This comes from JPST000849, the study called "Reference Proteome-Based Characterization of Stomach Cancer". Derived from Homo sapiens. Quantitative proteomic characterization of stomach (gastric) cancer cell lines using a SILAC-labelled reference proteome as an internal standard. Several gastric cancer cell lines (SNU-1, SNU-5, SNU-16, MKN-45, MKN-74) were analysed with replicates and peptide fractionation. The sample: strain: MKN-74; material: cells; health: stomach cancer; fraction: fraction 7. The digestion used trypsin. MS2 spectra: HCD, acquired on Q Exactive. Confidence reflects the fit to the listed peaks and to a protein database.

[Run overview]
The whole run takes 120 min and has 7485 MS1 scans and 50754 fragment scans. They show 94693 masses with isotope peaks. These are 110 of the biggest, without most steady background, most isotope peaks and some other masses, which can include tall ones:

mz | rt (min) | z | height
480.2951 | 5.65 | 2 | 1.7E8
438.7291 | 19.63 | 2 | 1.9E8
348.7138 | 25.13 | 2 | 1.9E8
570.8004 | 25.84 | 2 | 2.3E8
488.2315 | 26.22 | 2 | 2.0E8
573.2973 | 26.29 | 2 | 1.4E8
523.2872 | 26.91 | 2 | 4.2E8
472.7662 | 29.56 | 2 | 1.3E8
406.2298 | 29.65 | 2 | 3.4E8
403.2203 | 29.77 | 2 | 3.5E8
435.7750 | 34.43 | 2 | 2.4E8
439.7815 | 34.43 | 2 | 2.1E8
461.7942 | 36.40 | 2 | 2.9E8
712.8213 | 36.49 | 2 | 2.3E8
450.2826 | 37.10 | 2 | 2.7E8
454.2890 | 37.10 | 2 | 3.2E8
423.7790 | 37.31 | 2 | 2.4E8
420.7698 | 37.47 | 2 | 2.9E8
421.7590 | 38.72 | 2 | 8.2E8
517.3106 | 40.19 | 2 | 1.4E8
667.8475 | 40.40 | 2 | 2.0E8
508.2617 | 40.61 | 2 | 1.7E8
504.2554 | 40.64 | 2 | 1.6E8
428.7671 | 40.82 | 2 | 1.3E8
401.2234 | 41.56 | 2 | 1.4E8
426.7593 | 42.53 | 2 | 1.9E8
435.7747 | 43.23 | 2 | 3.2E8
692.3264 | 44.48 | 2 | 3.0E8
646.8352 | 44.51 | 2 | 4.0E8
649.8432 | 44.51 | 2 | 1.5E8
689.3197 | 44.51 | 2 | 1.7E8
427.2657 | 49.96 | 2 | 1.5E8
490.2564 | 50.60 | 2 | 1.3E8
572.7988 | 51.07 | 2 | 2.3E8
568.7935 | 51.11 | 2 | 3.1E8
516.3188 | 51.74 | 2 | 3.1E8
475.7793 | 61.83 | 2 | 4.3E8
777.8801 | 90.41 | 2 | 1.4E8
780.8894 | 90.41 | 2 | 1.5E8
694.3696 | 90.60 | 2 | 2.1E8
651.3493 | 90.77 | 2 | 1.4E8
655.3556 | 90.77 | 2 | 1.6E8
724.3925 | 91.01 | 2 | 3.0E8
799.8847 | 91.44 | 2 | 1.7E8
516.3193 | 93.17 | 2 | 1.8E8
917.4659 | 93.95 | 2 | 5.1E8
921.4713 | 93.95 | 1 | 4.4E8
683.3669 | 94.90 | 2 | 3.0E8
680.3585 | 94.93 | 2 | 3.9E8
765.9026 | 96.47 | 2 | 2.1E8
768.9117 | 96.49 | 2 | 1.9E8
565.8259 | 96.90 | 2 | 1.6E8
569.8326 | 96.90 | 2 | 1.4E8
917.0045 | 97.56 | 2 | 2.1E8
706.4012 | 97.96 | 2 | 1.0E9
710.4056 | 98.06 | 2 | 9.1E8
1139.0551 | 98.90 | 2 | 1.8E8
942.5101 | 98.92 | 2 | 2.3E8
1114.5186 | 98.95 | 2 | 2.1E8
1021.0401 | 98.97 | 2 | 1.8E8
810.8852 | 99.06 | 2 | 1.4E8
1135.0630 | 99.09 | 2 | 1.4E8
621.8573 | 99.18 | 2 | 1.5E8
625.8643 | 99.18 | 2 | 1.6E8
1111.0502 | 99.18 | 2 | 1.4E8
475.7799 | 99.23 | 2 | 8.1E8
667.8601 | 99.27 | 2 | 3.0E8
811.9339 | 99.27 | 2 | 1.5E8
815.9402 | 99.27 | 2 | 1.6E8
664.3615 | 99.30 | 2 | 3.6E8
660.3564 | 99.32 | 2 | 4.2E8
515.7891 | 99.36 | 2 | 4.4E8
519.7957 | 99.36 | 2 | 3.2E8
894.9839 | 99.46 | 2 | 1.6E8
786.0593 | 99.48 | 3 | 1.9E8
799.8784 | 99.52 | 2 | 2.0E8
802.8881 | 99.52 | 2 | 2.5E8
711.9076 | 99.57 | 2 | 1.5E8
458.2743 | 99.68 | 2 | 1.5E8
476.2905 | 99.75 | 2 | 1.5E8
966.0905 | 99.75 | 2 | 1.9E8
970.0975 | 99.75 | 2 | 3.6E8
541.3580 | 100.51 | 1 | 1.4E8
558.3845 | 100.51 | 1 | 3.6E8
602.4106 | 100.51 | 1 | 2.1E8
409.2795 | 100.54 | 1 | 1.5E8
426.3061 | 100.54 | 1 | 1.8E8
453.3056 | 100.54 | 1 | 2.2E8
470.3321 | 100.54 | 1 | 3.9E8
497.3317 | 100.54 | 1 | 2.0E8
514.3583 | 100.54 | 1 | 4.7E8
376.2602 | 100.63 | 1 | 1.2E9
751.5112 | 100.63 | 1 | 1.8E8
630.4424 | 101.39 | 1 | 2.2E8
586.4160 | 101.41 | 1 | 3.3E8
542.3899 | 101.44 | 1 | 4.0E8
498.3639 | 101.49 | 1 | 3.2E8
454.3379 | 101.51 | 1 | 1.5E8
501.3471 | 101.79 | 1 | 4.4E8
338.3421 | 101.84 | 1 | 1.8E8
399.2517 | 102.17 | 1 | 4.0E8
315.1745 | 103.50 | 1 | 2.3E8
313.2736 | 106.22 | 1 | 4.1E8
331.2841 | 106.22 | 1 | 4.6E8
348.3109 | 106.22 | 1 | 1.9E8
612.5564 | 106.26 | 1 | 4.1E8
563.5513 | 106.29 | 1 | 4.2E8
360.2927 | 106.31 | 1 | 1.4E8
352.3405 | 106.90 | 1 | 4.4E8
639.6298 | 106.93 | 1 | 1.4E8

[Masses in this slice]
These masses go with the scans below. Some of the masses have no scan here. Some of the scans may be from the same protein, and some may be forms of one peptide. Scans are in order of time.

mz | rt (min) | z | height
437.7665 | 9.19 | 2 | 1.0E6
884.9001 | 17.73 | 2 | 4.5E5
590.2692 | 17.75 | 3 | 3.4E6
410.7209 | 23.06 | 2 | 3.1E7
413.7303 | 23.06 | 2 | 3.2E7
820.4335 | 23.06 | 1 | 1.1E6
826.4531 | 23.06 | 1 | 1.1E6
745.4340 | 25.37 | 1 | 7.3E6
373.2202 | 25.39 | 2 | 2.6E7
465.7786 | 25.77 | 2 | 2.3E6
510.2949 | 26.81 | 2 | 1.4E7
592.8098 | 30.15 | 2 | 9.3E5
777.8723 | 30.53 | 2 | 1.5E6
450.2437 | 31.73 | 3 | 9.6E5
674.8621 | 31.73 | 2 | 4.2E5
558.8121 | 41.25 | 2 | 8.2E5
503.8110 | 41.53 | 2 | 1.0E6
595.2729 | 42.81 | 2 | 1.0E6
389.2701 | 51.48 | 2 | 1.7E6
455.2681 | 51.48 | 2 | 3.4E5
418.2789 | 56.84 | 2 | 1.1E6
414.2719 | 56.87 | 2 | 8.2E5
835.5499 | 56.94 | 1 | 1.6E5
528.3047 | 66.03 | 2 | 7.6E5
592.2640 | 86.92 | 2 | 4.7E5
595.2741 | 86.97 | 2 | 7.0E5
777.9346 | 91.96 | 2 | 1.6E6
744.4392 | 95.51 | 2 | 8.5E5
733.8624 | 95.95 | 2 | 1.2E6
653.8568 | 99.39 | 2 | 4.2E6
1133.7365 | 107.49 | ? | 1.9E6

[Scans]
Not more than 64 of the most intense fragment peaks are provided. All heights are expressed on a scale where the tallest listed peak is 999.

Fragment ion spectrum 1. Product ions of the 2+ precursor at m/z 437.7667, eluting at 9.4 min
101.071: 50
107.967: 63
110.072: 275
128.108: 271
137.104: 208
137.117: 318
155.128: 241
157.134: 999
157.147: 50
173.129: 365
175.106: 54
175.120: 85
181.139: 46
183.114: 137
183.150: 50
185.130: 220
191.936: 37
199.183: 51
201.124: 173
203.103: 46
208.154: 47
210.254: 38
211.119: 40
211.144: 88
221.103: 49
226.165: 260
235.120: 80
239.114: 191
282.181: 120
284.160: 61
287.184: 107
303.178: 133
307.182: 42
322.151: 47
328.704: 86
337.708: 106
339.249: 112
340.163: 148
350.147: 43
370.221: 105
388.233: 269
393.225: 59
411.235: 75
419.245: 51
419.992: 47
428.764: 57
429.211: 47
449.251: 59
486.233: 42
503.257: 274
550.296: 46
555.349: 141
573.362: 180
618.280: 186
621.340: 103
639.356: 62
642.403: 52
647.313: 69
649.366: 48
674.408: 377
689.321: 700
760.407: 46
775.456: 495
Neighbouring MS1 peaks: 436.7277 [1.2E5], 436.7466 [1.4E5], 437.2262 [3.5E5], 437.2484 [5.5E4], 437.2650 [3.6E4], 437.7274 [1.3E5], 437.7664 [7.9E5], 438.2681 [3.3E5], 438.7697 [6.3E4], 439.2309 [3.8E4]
Proposed peptide: VTTHPLAK(+8) - 0.99
Source protein: Parkinson disease protein 7 (PARK7, Q99497)
Peak annotations: 155.128 is y1, 226.165 is y2, 339.249 is y3, 573.362 is y5, 287.184 is y5^2, 674.408 is y6, 337.708 is y6^2, 775.456 is y7, 388.233 is y7^2, 201.124 is b2, 649.366 is b6, 137.117 is y1-H2O, 208.154 is y2-H2O, 328.704 is y6-H2O^2, 183.114 is b2-H2O, 284.160 is b3-H2O, 173.129 is a2, 428.764 is precursor-H2O^2, 282.181 is internal PLA, 322.151 is internal TTH-H2O, 340.163 is internal TTH, 449.251 is internal THPL, 110.072 is imm. H

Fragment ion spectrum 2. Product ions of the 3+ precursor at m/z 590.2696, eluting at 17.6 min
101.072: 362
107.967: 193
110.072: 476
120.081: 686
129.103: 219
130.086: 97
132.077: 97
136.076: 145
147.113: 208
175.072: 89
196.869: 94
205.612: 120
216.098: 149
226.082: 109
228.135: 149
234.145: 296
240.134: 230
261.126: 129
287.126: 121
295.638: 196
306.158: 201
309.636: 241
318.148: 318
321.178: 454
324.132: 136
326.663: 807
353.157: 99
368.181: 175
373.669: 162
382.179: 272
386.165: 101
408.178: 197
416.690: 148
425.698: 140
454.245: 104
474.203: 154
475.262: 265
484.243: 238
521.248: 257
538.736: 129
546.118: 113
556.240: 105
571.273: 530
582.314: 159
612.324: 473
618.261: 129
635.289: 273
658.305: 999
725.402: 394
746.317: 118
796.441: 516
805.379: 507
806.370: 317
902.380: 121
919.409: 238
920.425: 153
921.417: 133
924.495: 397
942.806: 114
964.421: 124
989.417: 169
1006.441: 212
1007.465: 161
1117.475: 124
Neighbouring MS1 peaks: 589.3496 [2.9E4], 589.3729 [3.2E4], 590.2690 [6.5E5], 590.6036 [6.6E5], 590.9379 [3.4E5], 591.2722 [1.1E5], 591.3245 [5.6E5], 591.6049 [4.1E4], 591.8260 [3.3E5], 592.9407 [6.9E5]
Proposed peptide: PAHSQNQSNFSSYSSK - 0.99
Source protein: Tight junction protein 1 (TJP1, Q07157)
Peak annotations: 147.113 is y1, 234.145 is y2, 321.178 is y3, 484.243 is y4, 571.273 is y5, 658.305 is y6, 805.379 is y7, 919.409 is y8, 1006.441 is y9, 306.158 is b3, 521.248 is b5, 261.126 is b5^2, 635.289 is b6, 318.148 is b6^2, 382.179 is b7^2, 425.698 is b8^2, 964.421 is b9, 556.240 is b10^2, 129.103 is y1-H2O, 130.086 is y1-NH3, 902.380 is y8-NH3, 989.417 is y9-NH3, 1117.475 is y10-NH3, 618.261 is b6-NH3, 309.636 is b6-NH3^2, 746.317 is b7-NH3, 373.669 is b7-NH3^2, 416.690 is b8-H2O^2, 474.203 is b9-NH3^2, 175.072 is internal SS, 216.098 is internal SQ, 353.157 is internal HSQ, 101.072 is imm. Q, 110.072 is imm. H, 120.081 is imm. F, 136.076 is imm. Y

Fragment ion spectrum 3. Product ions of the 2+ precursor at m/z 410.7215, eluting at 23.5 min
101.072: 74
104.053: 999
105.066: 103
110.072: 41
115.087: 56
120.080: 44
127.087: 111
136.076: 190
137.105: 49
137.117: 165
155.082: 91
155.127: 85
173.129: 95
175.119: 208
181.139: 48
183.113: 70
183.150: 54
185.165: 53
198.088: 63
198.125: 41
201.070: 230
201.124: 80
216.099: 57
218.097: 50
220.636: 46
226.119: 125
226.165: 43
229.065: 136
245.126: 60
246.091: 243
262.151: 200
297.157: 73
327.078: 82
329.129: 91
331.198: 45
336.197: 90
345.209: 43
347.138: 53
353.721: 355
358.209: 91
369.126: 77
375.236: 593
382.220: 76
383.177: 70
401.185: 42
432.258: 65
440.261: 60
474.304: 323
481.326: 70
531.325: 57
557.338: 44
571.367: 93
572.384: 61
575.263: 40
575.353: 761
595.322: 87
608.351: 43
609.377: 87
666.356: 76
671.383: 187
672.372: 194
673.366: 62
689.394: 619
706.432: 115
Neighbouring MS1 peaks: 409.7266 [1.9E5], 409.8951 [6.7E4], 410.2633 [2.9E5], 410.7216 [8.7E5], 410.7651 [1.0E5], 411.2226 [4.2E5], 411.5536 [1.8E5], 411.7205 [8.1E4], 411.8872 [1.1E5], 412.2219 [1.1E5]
Proposed peptide: MNTVLSR - 0.99
Source protein: Signal peptidase complex subunit 3 (SPCS3, P61009)
Peak annotations: 175.119 is y1, 262.151 is y2, 375.236 is y3, 474.304 is y4, 575.353 is y5, 689.394 is y6, 246.091 is b2, 347.138 is b3, 245.126 is y2-NH3, 358.209 is y3-NH3, 557.338 is y5-H2O, 671.383 is y6-H2O, 672.372 is y6-NH3, 336.197 is y6-H2O^2, 229.065 is b2-NH3, 329.129 is b3-H2O, 218.097 is a2, 173.129 is internal TV-CO, 183.113 is internal TV-H2O, 198.088 is internal NT-H2O, 201.124 is internal TV, 216.099 is internal NT, 104.053 is imm. M
Probable co-eluting peptide: GPAYGLSR [z=2] - 155.082 is b2, 226.119 is b3, 432.258 is y4, 595.322 is y5, 666.356 is y6

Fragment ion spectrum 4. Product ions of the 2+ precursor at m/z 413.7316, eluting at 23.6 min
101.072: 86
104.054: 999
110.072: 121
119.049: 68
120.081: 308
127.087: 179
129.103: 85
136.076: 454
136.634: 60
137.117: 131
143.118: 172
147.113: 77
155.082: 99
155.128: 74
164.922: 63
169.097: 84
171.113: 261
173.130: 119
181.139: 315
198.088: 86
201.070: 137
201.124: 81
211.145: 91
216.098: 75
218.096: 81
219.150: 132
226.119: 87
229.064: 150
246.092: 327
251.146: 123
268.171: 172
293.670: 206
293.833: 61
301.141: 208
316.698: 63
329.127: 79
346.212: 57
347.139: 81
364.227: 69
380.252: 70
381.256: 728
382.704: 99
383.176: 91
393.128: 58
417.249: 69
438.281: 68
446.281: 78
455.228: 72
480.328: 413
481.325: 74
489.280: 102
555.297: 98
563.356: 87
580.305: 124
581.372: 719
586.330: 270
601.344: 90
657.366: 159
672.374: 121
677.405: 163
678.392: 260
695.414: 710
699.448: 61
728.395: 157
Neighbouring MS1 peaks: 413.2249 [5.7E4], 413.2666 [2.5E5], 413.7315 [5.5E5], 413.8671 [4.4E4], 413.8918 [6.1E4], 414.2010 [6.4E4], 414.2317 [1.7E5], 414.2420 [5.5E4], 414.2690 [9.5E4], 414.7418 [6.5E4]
Relative to scan 3, this peptide measures about 6.02 Da heavier. Recurring here: scan 3's b2 and b3. Shifted by that mass: scan 3's y1 to 181.139, y2 to 268.171, y3 to 381.256, y4 to 480.328, y5 to 581.372.
Proposed peptide: MNTVLSR(+6) - 0.99
Source protein: Signal peptidase complex subunit 3 (SPCS3, P61009)
Peak annotations: 181.139 is y1, 268.171 is y2, 381.256 is y3, 480.328 is y4, 581.372 is y5, 695.414 is y6, 246.092 is b2, 347.139 is b3, 251.146 is y2-NH3, 364.227 is y3-NH3, 563.356 is y5-H2O, 677.405 is y6-H2O, 678.392 is y6-NH3, 229.064 is b2-NH3, 329.127 is b3-H2O, 218.096 is a2, 173.130 is internal TV-CO, 198.088 is internal NT-H2O, 201.124 is internal TV, 216.098 is internal NT, 104.054 is imm. M

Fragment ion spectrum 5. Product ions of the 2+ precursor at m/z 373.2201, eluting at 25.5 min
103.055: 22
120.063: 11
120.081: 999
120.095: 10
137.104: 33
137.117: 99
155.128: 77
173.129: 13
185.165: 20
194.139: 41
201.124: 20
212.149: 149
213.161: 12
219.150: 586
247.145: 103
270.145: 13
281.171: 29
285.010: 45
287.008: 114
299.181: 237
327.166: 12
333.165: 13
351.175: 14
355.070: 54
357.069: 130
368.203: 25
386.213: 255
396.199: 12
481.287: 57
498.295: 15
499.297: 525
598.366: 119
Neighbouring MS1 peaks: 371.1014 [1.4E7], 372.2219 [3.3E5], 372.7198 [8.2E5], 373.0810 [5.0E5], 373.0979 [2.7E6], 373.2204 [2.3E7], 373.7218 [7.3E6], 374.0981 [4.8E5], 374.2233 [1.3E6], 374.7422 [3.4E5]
Proposed peptide: FVLSSGK(+8) - 0.99
Source protein: Calreticulin (CALR, P27797)
Peak annotations: 155.128 is y1, 212.149 is y2, 299.181 is y3, 386.213 is y4, 499.297 is y5, 598.366 is y6, 247.145 is b2, 137.117 is y1-H2O, 194.139 is y2-H2O, 281.171 is y3-H2O, 368.203 is y4-H2O, 481.287 is y5-H2O, 219.150 is a2, 173.129 is internal LS-CO, 185.165 is internal VL-CO, 201.124 is internal LS, 213.161 is internal VL, 120.081 is imm. F

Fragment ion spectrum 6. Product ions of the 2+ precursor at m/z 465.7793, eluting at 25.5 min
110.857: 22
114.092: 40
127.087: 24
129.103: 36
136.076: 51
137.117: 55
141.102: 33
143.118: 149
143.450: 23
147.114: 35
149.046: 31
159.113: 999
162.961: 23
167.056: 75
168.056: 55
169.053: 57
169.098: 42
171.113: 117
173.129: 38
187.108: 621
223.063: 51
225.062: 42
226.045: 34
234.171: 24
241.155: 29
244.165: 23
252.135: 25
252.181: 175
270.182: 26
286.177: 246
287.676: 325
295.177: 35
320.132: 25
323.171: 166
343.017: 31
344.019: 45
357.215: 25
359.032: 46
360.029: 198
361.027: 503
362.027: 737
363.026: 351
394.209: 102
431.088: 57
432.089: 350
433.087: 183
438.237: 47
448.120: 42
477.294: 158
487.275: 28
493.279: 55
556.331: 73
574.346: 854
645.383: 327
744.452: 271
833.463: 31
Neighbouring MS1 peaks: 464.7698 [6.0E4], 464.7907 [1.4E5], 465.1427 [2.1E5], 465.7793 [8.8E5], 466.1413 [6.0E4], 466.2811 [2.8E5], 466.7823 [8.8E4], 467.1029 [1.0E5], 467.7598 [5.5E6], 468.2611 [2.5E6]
Proposed peptide: SVVAPPGAPK(+8) - 0.99
Source protein: Isoform 2 of Eukaryotic peptide chain release factor GTP-binding subunit ERF3A (GSPT1, P15170-2) (or a close relative)
Peak annotations: 252.181 is y2, 477.294 is y5, 574.346 is y6, 287.676 is y6^2, 645.383 is y7, 744.452 is y8, 187.108 is b2, 286.177 is b3, 357.215 is b4, 137.117 is y1-H2O, 234.171 is y2-H2O, 169.098 is b2-H2O, 159.113 is a2, 143.118 is internal VA-CO, 171.113 is internal VA, 252.135 is internal PPG, 270.182 is internal VVA, 323.171 is internal APPG

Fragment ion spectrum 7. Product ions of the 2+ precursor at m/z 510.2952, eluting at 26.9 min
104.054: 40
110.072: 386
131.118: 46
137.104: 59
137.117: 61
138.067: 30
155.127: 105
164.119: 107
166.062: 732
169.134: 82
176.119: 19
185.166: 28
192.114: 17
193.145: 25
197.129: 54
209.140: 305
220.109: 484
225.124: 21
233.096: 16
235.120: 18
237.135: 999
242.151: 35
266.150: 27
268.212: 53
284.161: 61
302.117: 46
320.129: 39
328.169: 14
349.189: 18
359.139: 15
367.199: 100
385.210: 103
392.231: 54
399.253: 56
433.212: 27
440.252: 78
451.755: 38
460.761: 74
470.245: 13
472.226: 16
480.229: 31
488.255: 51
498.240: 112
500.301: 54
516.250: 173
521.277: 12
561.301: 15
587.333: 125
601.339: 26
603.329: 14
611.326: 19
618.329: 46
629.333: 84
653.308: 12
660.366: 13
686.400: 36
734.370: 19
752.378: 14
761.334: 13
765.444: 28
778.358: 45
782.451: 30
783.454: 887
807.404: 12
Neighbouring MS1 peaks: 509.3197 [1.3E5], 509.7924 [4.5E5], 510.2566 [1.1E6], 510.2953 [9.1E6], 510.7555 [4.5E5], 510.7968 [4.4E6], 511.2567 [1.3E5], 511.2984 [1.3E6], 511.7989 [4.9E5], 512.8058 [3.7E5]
Proposed peptide: unknown

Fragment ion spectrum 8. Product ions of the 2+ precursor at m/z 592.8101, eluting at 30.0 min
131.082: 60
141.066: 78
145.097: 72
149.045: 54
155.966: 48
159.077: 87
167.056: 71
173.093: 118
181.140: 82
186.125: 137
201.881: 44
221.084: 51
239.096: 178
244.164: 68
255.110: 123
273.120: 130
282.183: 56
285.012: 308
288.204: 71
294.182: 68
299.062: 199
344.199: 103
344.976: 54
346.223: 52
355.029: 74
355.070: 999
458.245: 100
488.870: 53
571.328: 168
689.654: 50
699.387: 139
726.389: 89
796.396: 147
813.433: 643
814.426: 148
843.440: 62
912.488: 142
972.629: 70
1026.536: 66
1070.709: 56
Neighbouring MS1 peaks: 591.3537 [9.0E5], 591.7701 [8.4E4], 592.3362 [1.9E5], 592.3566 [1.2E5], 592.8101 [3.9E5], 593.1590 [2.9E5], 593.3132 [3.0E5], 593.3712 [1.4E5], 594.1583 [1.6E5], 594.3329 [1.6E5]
Proposed peptide: GTNVNQLNYR(+6) - 0.99
Source protein: Inositol polyphosphate 5-phosphatase OCRL (OCRL, Q01968)
Peak annotations: 181.140 is y1, 344.199 is y2, 458.245 is y3, 571.328 is y4, 699.387 is y5, 813.433 is y6, 912.488 is y7, 1026.536 is y8, 159.077 is b2, 273.120 is b3, 796.396 is y6-NH3, 141.066 is b2-H2O, 255.110 is b3-H2O, 131.082 is a2

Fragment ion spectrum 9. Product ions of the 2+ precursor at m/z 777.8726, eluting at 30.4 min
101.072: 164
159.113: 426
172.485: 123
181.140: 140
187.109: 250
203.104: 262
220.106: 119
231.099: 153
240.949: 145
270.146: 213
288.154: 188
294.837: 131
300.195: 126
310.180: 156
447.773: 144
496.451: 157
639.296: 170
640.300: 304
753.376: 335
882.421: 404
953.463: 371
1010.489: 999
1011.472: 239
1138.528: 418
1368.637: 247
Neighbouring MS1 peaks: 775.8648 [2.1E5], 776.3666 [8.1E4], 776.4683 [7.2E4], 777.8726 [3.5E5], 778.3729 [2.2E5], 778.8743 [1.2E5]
Proposed peptide: unassigned

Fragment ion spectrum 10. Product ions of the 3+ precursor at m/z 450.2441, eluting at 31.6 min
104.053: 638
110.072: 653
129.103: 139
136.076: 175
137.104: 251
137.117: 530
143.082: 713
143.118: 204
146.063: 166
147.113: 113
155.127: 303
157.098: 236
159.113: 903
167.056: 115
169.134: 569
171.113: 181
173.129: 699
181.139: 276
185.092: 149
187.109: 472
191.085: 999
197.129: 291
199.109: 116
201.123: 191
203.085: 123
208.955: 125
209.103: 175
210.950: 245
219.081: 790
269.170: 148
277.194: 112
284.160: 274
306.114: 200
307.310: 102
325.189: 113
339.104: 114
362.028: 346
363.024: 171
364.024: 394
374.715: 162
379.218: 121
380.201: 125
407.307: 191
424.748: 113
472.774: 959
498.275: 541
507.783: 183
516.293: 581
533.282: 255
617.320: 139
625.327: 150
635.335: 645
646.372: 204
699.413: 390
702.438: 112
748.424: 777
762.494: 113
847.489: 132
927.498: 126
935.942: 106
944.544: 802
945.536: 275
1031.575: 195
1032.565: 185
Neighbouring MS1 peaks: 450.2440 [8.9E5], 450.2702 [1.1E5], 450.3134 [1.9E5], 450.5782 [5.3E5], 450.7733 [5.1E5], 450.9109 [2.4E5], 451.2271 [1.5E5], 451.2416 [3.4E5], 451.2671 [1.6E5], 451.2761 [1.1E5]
Proposed peptide: VSMSPVLHTQNK(+8) - 0.99
Source protein: Nuclear pore membrane glycoprotein 210 (NUP210, Q8TEM1)
Peak annotations: 155.127 is y1, 269.170 is y2, 498.275 is y4, 635.335 is y5, 748.424 is y6, 374.715 is y6^2, 847.489 is y7, 944.544 is y8, 472.774 is y8^2, 1031.575 is y9, 516.293 is y9^2, 625.327 is y11^2, 187.109 is b2, 137.117 is y1-H2O, 379.218 is y3-H2O, 380.201 is y3-NH3, 617.320 is y5-H2O, 507.783 is y9-NH3^2, 159.113 is a2, 157.098 is internal SP-CO, 169.134 is internal PV-CO, 185.092 is internal SP, 191.085 is internal SM-CO, 197.129 is internal PV, 219.081 is internal SM, 284.160 is internal SPV, 306.114 is internal SMS, 104.053 is imm. M, 110.072 is imm. H

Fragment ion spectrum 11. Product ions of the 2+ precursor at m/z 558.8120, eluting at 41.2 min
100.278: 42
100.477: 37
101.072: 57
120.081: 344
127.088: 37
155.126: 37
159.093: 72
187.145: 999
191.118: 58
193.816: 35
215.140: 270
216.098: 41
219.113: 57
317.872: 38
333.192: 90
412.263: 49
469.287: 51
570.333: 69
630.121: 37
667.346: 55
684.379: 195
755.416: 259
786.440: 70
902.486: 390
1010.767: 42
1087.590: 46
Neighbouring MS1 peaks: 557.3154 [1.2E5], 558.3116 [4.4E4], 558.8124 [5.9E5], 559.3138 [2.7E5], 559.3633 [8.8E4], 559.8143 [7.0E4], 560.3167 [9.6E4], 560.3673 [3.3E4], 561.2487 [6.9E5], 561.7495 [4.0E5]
Proposed peptide: TLFANTGGTVK(+8) - 0.99
Source protein: Polypyrimidine tract-binding protein 2 (PTBP2, Q9UKA9)
Peak annotations: 155.126 is y1, 412.263 is y4, 469.287 is y5, 570.333 is y6, 684.379 is y7, 755.416 is y8, 902.486 is y9, 215.140 is b2, 667.346 is y7-NH3, 187.145 is a2, 191.118 is internal FA-CO, 216.098 is internal NT, 219.113 is internal FA, 120.081 is imm. F

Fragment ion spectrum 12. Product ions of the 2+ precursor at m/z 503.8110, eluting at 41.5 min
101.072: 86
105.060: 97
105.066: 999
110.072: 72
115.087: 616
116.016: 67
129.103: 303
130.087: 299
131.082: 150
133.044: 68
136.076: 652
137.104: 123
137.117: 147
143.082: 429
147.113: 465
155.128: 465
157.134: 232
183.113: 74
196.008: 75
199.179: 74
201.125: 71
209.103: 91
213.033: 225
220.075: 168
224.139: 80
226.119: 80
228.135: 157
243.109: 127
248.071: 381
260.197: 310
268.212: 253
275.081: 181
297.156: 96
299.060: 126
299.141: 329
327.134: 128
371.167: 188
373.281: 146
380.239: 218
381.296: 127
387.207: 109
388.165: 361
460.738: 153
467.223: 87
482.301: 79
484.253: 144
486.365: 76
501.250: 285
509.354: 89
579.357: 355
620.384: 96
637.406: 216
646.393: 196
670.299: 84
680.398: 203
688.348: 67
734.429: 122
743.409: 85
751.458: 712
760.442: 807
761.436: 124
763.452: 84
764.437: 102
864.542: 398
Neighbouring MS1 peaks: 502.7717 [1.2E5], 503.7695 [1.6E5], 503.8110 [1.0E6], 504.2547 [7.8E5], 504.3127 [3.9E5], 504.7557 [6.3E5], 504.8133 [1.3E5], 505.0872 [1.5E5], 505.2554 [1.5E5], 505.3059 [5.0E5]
Proposed peptide: AALNQQILK(+8) - 0.99
Source protein: Rhophilin-2 (RHPN2, Q8IUC4)
Peak annotations: 155.128 is y1, 268.212 is y2, 381.296 is y3, 509.354 is y4, 751.458 is y6, 864.542 is y7, 143.082 is b2, 137.117 is y1-H2O, 620.384 is y5-NH3, 734.429 is y6-NH3, 115.087 is a2, 371.167 is internal NQQ, 484.253 is internal LNQQ, 101.072 is imm. Q

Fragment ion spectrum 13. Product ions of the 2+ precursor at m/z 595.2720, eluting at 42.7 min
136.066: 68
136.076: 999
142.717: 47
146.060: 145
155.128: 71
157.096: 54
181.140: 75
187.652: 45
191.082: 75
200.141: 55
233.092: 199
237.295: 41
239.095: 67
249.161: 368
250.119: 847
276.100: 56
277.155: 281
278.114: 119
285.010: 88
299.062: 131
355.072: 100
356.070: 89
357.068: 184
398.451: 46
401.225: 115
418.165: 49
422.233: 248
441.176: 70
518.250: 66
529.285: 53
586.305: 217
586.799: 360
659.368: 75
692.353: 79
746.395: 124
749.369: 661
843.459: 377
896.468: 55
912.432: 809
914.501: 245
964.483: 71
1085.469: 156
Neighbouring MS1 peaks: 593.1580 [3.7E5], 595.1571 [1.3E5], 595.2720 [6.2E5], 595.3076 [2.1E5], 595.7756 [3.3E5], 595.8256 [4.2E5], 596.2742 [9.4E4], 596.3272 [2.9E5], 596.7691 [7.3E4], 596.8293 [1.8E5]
Proposed peptide: NYYGYQGYR(+6) - 0.99
Source protein: Heterogeneous nuclear ribonucleoprotein U-like protein 2 (HNRNPUL2, Q1KMD3)
Peak annotations: 181.140 is y1, 401.225 is y3, 529.285 is y4, 692.353 is y5, 749.369 is y6, 912.432 is y7, 278.114 is b2, 441.176 is b3, 250.119 is a2, 136.076 is imm. Y

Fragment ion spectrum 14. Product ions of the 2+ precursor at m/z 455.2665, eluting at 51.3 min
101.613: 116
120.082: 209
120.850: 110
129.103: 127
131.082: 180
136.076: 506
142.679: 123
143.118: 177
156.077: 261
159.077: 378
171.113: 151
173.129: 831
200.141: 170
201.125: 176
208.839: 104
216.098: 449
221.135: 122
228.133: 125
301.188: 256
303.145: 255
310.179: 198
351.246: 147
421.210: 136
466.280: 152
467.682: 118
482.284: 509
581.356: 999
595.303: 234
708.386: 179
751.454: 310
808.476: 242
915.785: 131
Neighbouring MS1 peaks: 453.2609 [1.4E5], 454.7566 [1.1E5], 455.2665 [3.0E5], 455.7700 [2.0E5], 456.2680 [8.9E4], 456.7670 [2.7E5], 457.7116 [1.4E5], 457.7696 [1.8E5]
Proposed peptide: TGGIVMLGR(+6) - 0.99
Source protein: Acetoacetyl-CoA synthetase (AACS, Q86V21)
Peak annotations: 351.246 is y3, 482.284 is y4, 581.356 is y5, 751.454 is y7, 808.476 is y8, 159.077 is b2, 216.098 is b3, 221.135 is y2-NH3, 131.082 is a2, 143.118 is internal GI-CO, 171.113 is internal GI, 228.133 is internal GGI

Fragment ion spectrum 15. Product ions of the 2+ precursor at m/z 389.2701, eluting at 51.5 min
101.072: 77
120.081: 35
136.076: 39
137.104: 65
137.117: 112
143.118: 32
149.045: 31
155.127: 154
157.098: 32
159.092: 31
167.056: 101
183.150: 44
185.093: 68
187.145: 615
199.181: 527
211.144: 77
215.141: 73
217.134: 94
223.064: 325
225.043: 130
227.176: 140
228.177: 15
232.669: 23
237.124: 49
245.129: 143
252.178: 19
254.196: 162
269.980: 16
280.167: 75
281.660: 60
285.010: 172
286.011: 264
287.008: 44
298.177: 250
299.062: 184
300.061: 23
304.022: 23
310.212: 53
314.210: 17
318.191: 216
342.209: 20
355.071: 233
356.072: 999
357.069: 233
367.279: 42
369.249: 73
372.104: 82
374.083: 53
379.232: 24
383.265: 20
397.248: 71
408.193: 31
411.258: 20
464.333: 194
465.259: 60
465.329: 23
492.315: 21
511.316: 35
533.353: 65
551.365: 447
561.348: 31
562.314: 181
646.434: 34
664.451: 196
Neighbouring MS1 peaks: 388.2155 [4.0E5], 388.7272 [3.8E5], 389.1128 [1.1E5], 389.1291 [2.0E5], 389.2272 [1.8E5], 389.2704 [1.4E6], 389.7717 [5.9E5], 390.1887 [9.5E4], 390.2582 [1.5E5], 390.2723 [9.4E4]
Proposed peptide: LLSPLVK(+8) - 0.85 / ILSPLVK(+8) - 0.10
These differ only by I and L, which have the same mass.
Source protein: Phosphopantothenate--cysteine ligase (PPCS, Q9HAB8) (or a close relative)
Peak annotations (first sequence): 155.127 is y1, 254.196 is y2, 367.279 is y3, 464.333 is y4, 232.669 is y4^2, 551.365 is y5, 664.451 is y6, 227.176 is b2, 314.210 is b3, 411.258 is b4, 137.117 is y1-H2O, 533.353 is y5-H2O, 646.434 is y6-H2O, 199.181 is a2, 383.265 is a4, 280.167 is internal LSP-H2O, 298.177 is internal LSP, 310.212 is internal PLV, 397.248 is internal SPLV, 228.177 is b2 M+1

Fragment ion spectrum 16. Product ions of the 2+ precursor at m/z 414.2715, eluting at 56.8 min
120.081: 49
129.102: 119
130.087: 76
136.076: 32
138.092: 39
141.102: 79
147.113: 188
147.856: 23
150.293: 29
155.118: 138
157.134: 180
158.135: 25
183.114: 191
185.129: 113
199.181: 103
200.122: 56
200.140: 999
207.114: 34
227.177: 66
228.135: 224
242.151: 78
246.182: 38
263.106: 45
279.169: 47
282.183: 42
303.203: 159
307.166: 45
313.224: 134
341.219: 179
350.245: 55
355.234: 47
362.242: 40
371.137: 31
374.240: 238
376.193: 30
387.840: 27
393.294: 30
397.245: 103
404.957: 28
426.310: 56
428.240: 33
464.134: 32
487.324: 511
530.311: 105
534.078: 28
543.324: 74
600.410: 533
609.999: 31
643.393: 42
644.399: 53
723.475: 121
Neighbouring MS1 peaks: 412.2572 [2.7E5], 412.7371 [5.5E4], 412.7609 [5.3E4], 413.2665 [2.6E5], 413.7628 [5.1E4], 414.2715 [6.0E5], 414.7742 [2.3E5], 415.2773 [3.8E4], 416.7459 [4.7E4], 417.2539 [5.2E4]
Proposed peptide: NLILAGVK - 0.99
Source protein: SUMO-activating enzyme subunit 1 (SAE1, Q9UBE0)
Peak annotations: 147.113 is y1, 246.182 is y2, 303.203 is y3, 374.240 is y4, 487.324 is y5, 600.410 is y6, 228.135 is b2, 341.219 is b3, 129.102 is y1-H2O, 130.087 is y1-NH3, 200.140 is a2, 313.224 is a3, 157.134 is internal LA-CO, 185.129 is internal LA, 199.181 is internal LI-CO, 227.177 is internal LI, 242.151 is internal LAG, 355.234 is internal ILAG, 158.135 is internal LA-CO M+1

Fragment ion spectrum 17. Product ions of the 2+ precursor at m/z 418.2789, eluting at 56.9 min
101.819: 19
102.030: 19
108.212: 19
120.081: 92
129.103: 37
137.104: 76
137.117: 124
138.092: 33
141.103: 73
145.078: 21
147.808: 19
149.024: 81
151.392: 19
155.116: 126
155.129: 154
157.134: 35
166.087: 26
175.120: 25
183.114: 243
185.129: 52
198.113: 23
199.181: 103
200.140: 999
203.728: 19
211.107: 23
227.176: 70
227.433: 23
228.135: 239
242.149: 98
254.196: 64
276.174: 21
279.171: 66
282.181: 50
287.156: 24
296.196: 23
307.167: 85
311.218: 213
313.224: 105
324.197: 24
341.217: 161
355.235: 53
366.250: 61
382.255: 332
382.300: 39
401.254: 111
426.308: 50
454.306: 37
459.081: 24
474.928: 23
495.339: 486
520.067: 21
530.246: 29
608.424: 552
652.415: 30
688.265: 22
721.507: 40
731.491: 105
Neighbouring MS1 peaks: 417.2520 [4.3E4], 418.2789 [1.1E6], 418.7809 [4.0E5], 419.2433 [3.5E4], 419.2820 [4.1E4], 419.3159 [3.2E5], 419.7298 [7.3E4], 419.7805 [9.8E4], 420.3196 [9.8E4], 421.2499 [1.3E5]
Compared with scan 16, this peptide measures about 8.01 Da heavier. Recurring here: scan 16's b2 and b3. Moved by the same mass: that scan's y1 to 155.129, y2 to 254.196, y3 to 311.218, y4 to 382.255, y5 to 495.339.
Proposed peptide: NLILAGVK(+8) - 0.99
Source protein: SUMO-activating enzyme subunit 1 (SAE1, Q9UBE0)
Peak annotations: 155.129 is y1, 254.196 is y2, 311.218 is y3, 382.255 is y4, 495.339 is y5, 608.424 is y6, 721.507 is y7, 228.135 is b2, 341.217 is b3, 454.306 is b4, 137.117 is y1-H2O, 211.107 is b2-NH3, 200.140 is a2, 313.224 is a3, 426.308 is a4, 157.134 is internal LA-CO, 185.129 is internal LA, 199.181 is internal LI-CO, 227.176 is internal LI, 242.149 is internal LAG, 355.235 is internal ILAG

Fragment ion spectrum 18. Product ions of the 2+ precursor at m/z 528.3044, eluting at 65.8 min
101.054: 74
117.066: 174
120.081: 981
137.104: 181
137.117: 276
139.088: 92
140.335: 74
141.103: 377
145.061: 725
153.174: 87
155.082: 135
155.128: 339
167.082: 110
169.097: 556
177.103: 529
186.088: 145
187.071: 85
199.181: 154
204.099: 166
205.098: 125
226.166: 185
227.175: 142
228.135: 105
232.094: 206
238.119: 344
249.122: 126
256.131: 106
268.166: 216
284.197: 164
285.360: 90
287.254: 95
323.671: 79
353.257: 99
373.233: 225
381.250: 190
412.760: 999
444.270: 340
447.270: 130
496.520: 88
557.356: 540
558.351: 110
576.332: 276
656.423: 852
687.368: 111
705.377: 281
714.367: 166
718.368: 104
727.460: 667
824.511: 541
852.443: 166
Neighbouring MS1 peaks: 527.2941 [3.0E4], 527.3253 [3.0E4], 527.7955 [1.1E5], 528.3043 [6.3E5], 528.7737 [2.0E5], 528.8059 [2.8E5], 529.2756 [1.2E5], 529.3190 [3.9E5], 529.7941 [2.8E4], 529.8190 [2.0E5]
Proposed peptide: SGSPAVLAFAK(+8) - 0.99
Source protein: Nuclear pore membrane glycoprotein 210 (NUP210, Q8TEM1)
Peak annotations: 155.128 is y1, 226.166 is y2, 373.233 is y3, 444.270 is y4, 557.356 is y5, 656.423 is y6, 727.460 is y7, 824.511 is y8, 412.760 is y8^2, 145.061 is b2, 232.094 is b3, 137.117 is y1-H2O, 447.270 is y9-H2O^2, 117.066 is a2, 204.099 is a3, 141.103 is internal PA-CO, 169.097 is internal PA, 238.119 is internal SPA-H2O, 256.131 is internal SPA, 268.166 is internal PAV, 284.197 is internal AVL, 381.250 is internal PAVL, 120.081 is imm. F

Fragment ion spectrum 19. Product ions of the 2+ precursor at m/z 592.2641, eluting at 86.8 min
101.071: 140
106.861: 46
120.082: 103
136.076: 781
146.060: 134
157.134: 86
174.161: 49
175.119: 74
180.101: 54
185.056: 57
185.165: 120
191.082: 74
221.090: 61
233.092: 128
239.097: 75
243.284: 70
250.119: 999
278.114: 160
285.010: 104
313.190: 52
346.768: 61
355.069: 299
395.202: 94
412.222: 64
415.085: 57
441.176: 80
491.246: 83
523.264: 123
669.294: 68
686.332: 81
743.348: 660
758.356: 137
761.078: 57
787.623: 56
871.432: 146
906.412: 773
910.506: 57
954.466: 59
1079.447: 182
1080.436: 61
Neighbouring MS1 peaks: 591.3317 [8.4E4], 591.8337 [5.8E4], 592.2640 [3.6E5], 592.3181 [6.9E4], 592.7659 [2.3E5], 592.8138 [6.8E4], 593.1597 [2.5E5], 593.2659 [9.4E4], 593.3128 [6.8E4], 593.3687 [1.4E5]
Relative to scan 13, the neutral mass is about 6.02 Da lighter. Recurring here: that scan's b2 and b3. Shifted by that mass: that scan's y1 to 175.119, y3 to 395.202, y4 to 523.264, y5 to 686.332, y6 to 743.348.
Proposed peptide: NYYGYQGYR - 0.99
Source protein: Heterogeneous nuclear ribonucleoprotein U-like protein 2 (HNRNPUL2, Q1KMD3)
Peak annotations: 175.119 is y1, 395.202 is y3, 523.264 is y4, 686.332 is y5, 743.348 is y6, 906.412 is y7, 278.114 is b2, 441.176 is b3, 669.294 is y5-NH3, 250.119 is a2, 221.090 is internal YG, 101.071 is imm. Q, 136.076 is imm. Y

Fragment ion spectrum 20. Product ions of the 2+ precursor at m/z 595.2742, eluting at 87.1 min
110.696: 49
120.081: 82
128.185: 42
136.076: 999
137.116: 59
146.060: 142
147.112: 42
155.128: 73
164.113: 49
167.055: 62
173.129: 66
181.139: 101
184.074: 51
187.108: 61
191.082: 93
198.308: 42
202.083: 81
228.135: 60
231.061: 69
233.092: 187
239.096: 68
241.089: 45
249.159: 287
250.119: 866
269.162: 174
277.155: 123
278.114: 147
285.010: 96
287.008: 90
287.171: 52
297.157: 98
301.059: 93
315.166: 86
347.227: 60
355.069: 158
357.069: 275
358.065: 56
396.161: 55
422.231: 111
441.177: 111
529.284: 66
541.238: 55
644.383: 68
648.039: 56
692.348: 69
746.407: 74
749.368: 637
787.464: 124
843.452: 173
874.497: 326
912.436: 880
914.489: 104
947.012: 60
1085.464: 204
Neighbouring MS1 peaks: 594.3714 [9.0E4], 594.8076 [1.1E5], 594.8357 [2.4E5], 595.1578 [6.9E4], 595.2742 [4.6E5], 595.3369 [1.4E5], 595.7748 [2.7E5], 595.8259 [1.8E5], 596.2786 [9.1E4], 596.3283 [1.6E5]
Same precursor as scan 13, but 44 min later. The peaks in common include scan 13's b2, b3, y1, y4, y5, y6 and y7.
Proposed peptide: NYYGYQGYR(+6) - 0.99
Source protein: Heterogeneous nuclear ribonucleoprotein U-like protein 2 (HNRNPUL2, Q1KMD3)
Peak annotations: 181.139 is y1, 529.284 is y4, 692.348 is y5, 749.368 is y6, 912.436 is y7, 278.114 is b2, 441.177 is b3, 164.113 is y1-NH3, 250.119 is a2, 136.076 is imm. Y

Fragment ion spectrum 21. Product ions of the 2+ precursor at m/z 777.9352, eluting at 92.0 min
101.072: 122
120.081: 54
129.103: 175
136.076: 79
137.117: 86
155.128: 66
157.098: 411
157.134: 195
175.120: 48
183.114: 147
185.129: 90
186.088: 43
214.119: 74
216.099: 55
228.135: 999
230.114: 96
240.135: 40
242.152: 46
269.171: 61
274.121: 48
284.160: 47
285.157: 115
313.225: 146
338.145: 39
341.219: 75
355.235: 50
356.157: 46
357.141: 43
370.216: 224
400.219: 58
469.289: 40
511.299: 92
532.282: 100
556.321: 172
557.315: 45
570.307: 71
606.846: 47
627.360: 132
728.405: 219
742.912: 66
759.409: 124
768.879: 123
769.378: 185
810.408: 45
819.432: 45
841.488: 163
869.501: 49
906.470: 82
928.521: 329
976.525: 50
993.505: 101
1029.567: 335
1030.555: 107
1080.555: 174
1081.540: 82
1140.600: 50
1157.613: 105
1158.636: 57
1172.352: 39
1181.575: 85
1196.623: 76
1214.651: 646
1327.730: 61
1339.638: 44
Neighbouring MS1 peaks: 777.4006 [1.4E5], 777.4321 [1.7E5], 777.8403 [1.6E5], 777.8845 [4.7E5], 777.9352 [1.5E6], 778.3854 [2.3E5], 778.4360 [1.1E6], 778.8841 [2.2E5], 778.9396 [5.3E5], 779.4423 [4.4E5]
Proposed peptide: GVAIGQTSLTASVTNK(+8) - 0.99
Source protein: Nuclear pore membrane glycoprotein 210 (NUP210, Q8TEM1)
Peak annotations: 155.128 is y1, 269.171 is y2, 370.216 is y3, 469.289 is y4, 556.321 is y5, 627.360 is y6, 728.405 is y7, 841.488 is y8, 1029.567 is y10, 1157.613 is y11, 1214.651 is y12, 1327.730 is y13, 157.098 is b2, 228.135 is b3, 341.219 is b4, 928.521 is b10, 137.117 is y1-H2O, 1140.600 is y11-NH3, 570.307 is y11-H2O^2, 1196.623 is y12-H2O, 129.103 is a2, 313.225 is a4, 157.134 is internal AI-CO, 185.129 is internal AI, 186.088 is internal GQ, 216.099 is internal TN, 230.114 is internal QT, 242.152 is internal AIG, 400.219 is internal IGQT, 101.072 is imm. Q

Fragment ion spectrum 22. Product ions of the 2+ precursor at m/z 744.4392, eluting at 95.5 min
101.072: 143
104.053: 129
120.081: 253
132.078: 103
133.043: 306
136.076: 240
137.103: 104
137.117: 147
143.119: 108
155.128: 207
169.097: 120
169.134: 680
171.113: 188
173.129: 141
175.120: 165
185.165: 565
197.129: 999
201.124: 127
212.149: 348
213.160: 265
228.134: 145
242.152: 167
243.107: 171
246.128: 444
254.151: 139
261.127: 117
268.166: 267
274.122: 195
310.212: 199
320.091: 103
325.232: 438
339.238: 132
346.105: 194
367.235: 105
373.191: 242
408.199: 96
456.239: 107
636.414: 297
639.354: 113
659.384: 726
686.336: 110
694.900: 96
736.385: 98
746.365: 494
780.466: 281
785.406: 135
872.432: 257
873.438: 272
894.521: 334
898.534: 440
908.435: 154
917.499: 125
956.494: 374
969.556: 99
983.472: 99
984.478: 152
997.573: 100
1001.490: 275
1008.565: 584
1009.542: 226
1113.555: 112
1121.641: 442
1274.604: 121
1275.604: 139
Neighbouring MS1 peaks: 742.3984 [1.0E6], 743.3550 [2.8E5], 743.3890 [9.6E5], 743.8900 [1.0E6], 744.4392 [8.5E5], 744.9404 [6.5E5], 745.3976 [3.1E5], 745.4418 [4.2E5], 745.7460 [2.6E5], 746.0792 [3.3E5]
Proposed peptide: VAPVINNGSPTILGK(+8) - 0.99
Source protein: Metastasis-associated protein MTA1 (MTA1, Q13330)
Peak annotations: 155.128 is y1, 212.149 is y2, 325.232 is y3, 636.414 is y6, 780.466 is y8, 894.521 is y9, 1008.565 is y10, 1121.641 is y11, 659.384 is y13^2, 694.900 is y14^2, 171.113 is b2, 268.166 is b3, 367.235 is b4, 137.117 is y1-H2O, 143.119 is a2, 339.238 is a4, 310.212 is internal PVI

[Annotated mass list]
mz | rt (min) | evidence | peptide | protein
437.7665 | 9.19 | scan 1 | VTTHPLAK(+8) | PARK7
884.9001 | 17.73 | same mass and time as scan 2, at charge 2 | PAHSQNQSNFSSYSSK | TJP1
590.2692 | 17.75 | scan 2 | PAHSQNQSNFSSYSSK | TJP1
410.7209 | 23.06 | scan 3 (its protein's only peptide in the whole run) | MNTVLSR | SPCS3 (rests on one peptide)
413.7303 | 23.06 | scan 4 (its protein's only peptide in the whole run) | MNTVLSR(+6) | SPCS3 (rests on one peptide)
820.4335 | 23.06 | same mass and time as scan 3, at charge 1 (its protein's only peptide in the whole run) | MNTVLSR | SPCS3 (rests on one peptide)
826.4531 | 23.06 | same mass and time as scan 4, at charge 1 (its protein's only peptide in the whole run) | MNTVLSR(+6) | SPCS3 (rests on one peptide)
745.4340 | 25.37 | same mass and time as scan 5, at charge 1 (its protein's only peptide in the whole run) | FVLSSGK(+8) | CALR (rests on one peptide)
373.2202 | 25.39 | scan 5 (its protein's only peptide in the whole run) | FVLSSGK(+8) | CALR (rests on one peptide)
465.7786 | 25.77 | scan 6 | SVVAPPGAPK(+8) | GSPT1 (or a close relative)
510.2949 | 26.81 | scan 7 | not assigned | -
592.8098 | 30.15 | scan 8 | GTNVNQLNYR(+6) | OCRL
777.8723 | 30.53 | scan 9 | not assigned | -
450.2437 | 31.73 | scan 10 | VSMSPVLHTQNK(+8) | NUP210
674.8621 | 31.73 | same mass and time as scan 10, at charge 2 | VSMSPVLHTQNK(+8) | NUP210
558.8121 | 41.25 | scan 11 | TLFANTGGTVK(+8) | PTBP2
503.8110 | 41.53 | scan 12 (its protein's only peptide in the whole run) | AALNQQILK(+8) | RHPN2 (rests on one peptide)
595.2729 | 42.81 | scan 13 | NYYGYQGYR(+6) | HNRNPUL2
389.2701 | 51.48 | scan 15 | LLSPLVK(+8) | PPCS (or a close relative)
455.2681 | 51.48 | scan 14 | TGGIVMLGR(+6) | AACS
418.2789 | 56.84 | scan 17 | NLILAGVK(+8) | SAE1
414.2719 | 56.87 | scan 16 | NLILAGVK | SAE1
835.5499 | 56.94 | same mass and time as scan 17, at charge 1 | NLILAGVK(+8) | SAE1
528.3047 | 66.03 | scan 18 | SGSPAVLAFAK(+8) | NUP210
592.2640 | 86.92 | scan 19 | NYYGYQGYR | HNRNPUL2
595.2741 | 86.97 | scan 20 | NYYGYQGYR(+6) | HNRNPUL2
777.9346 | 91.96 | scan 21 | GVAIGQTSLTASVTNK(+8) | NUP210
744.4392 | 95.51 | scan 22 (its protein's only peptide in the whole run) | VAPVINNGSPTILGK(+8) | MTA1 (rests on one peptide)
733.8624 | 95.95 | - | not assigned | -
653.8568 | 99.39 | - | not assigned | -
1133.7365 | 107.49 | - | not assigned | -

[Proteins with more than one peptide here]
- Scans 10, 18 and 21: 3 peptides of Nuclear pore membrane glycoprotein 210 (NUP210, Q8TEM1). These scans cover residues 1048-1063, 1379-1390 and 1725-1735 of its 1887 residues.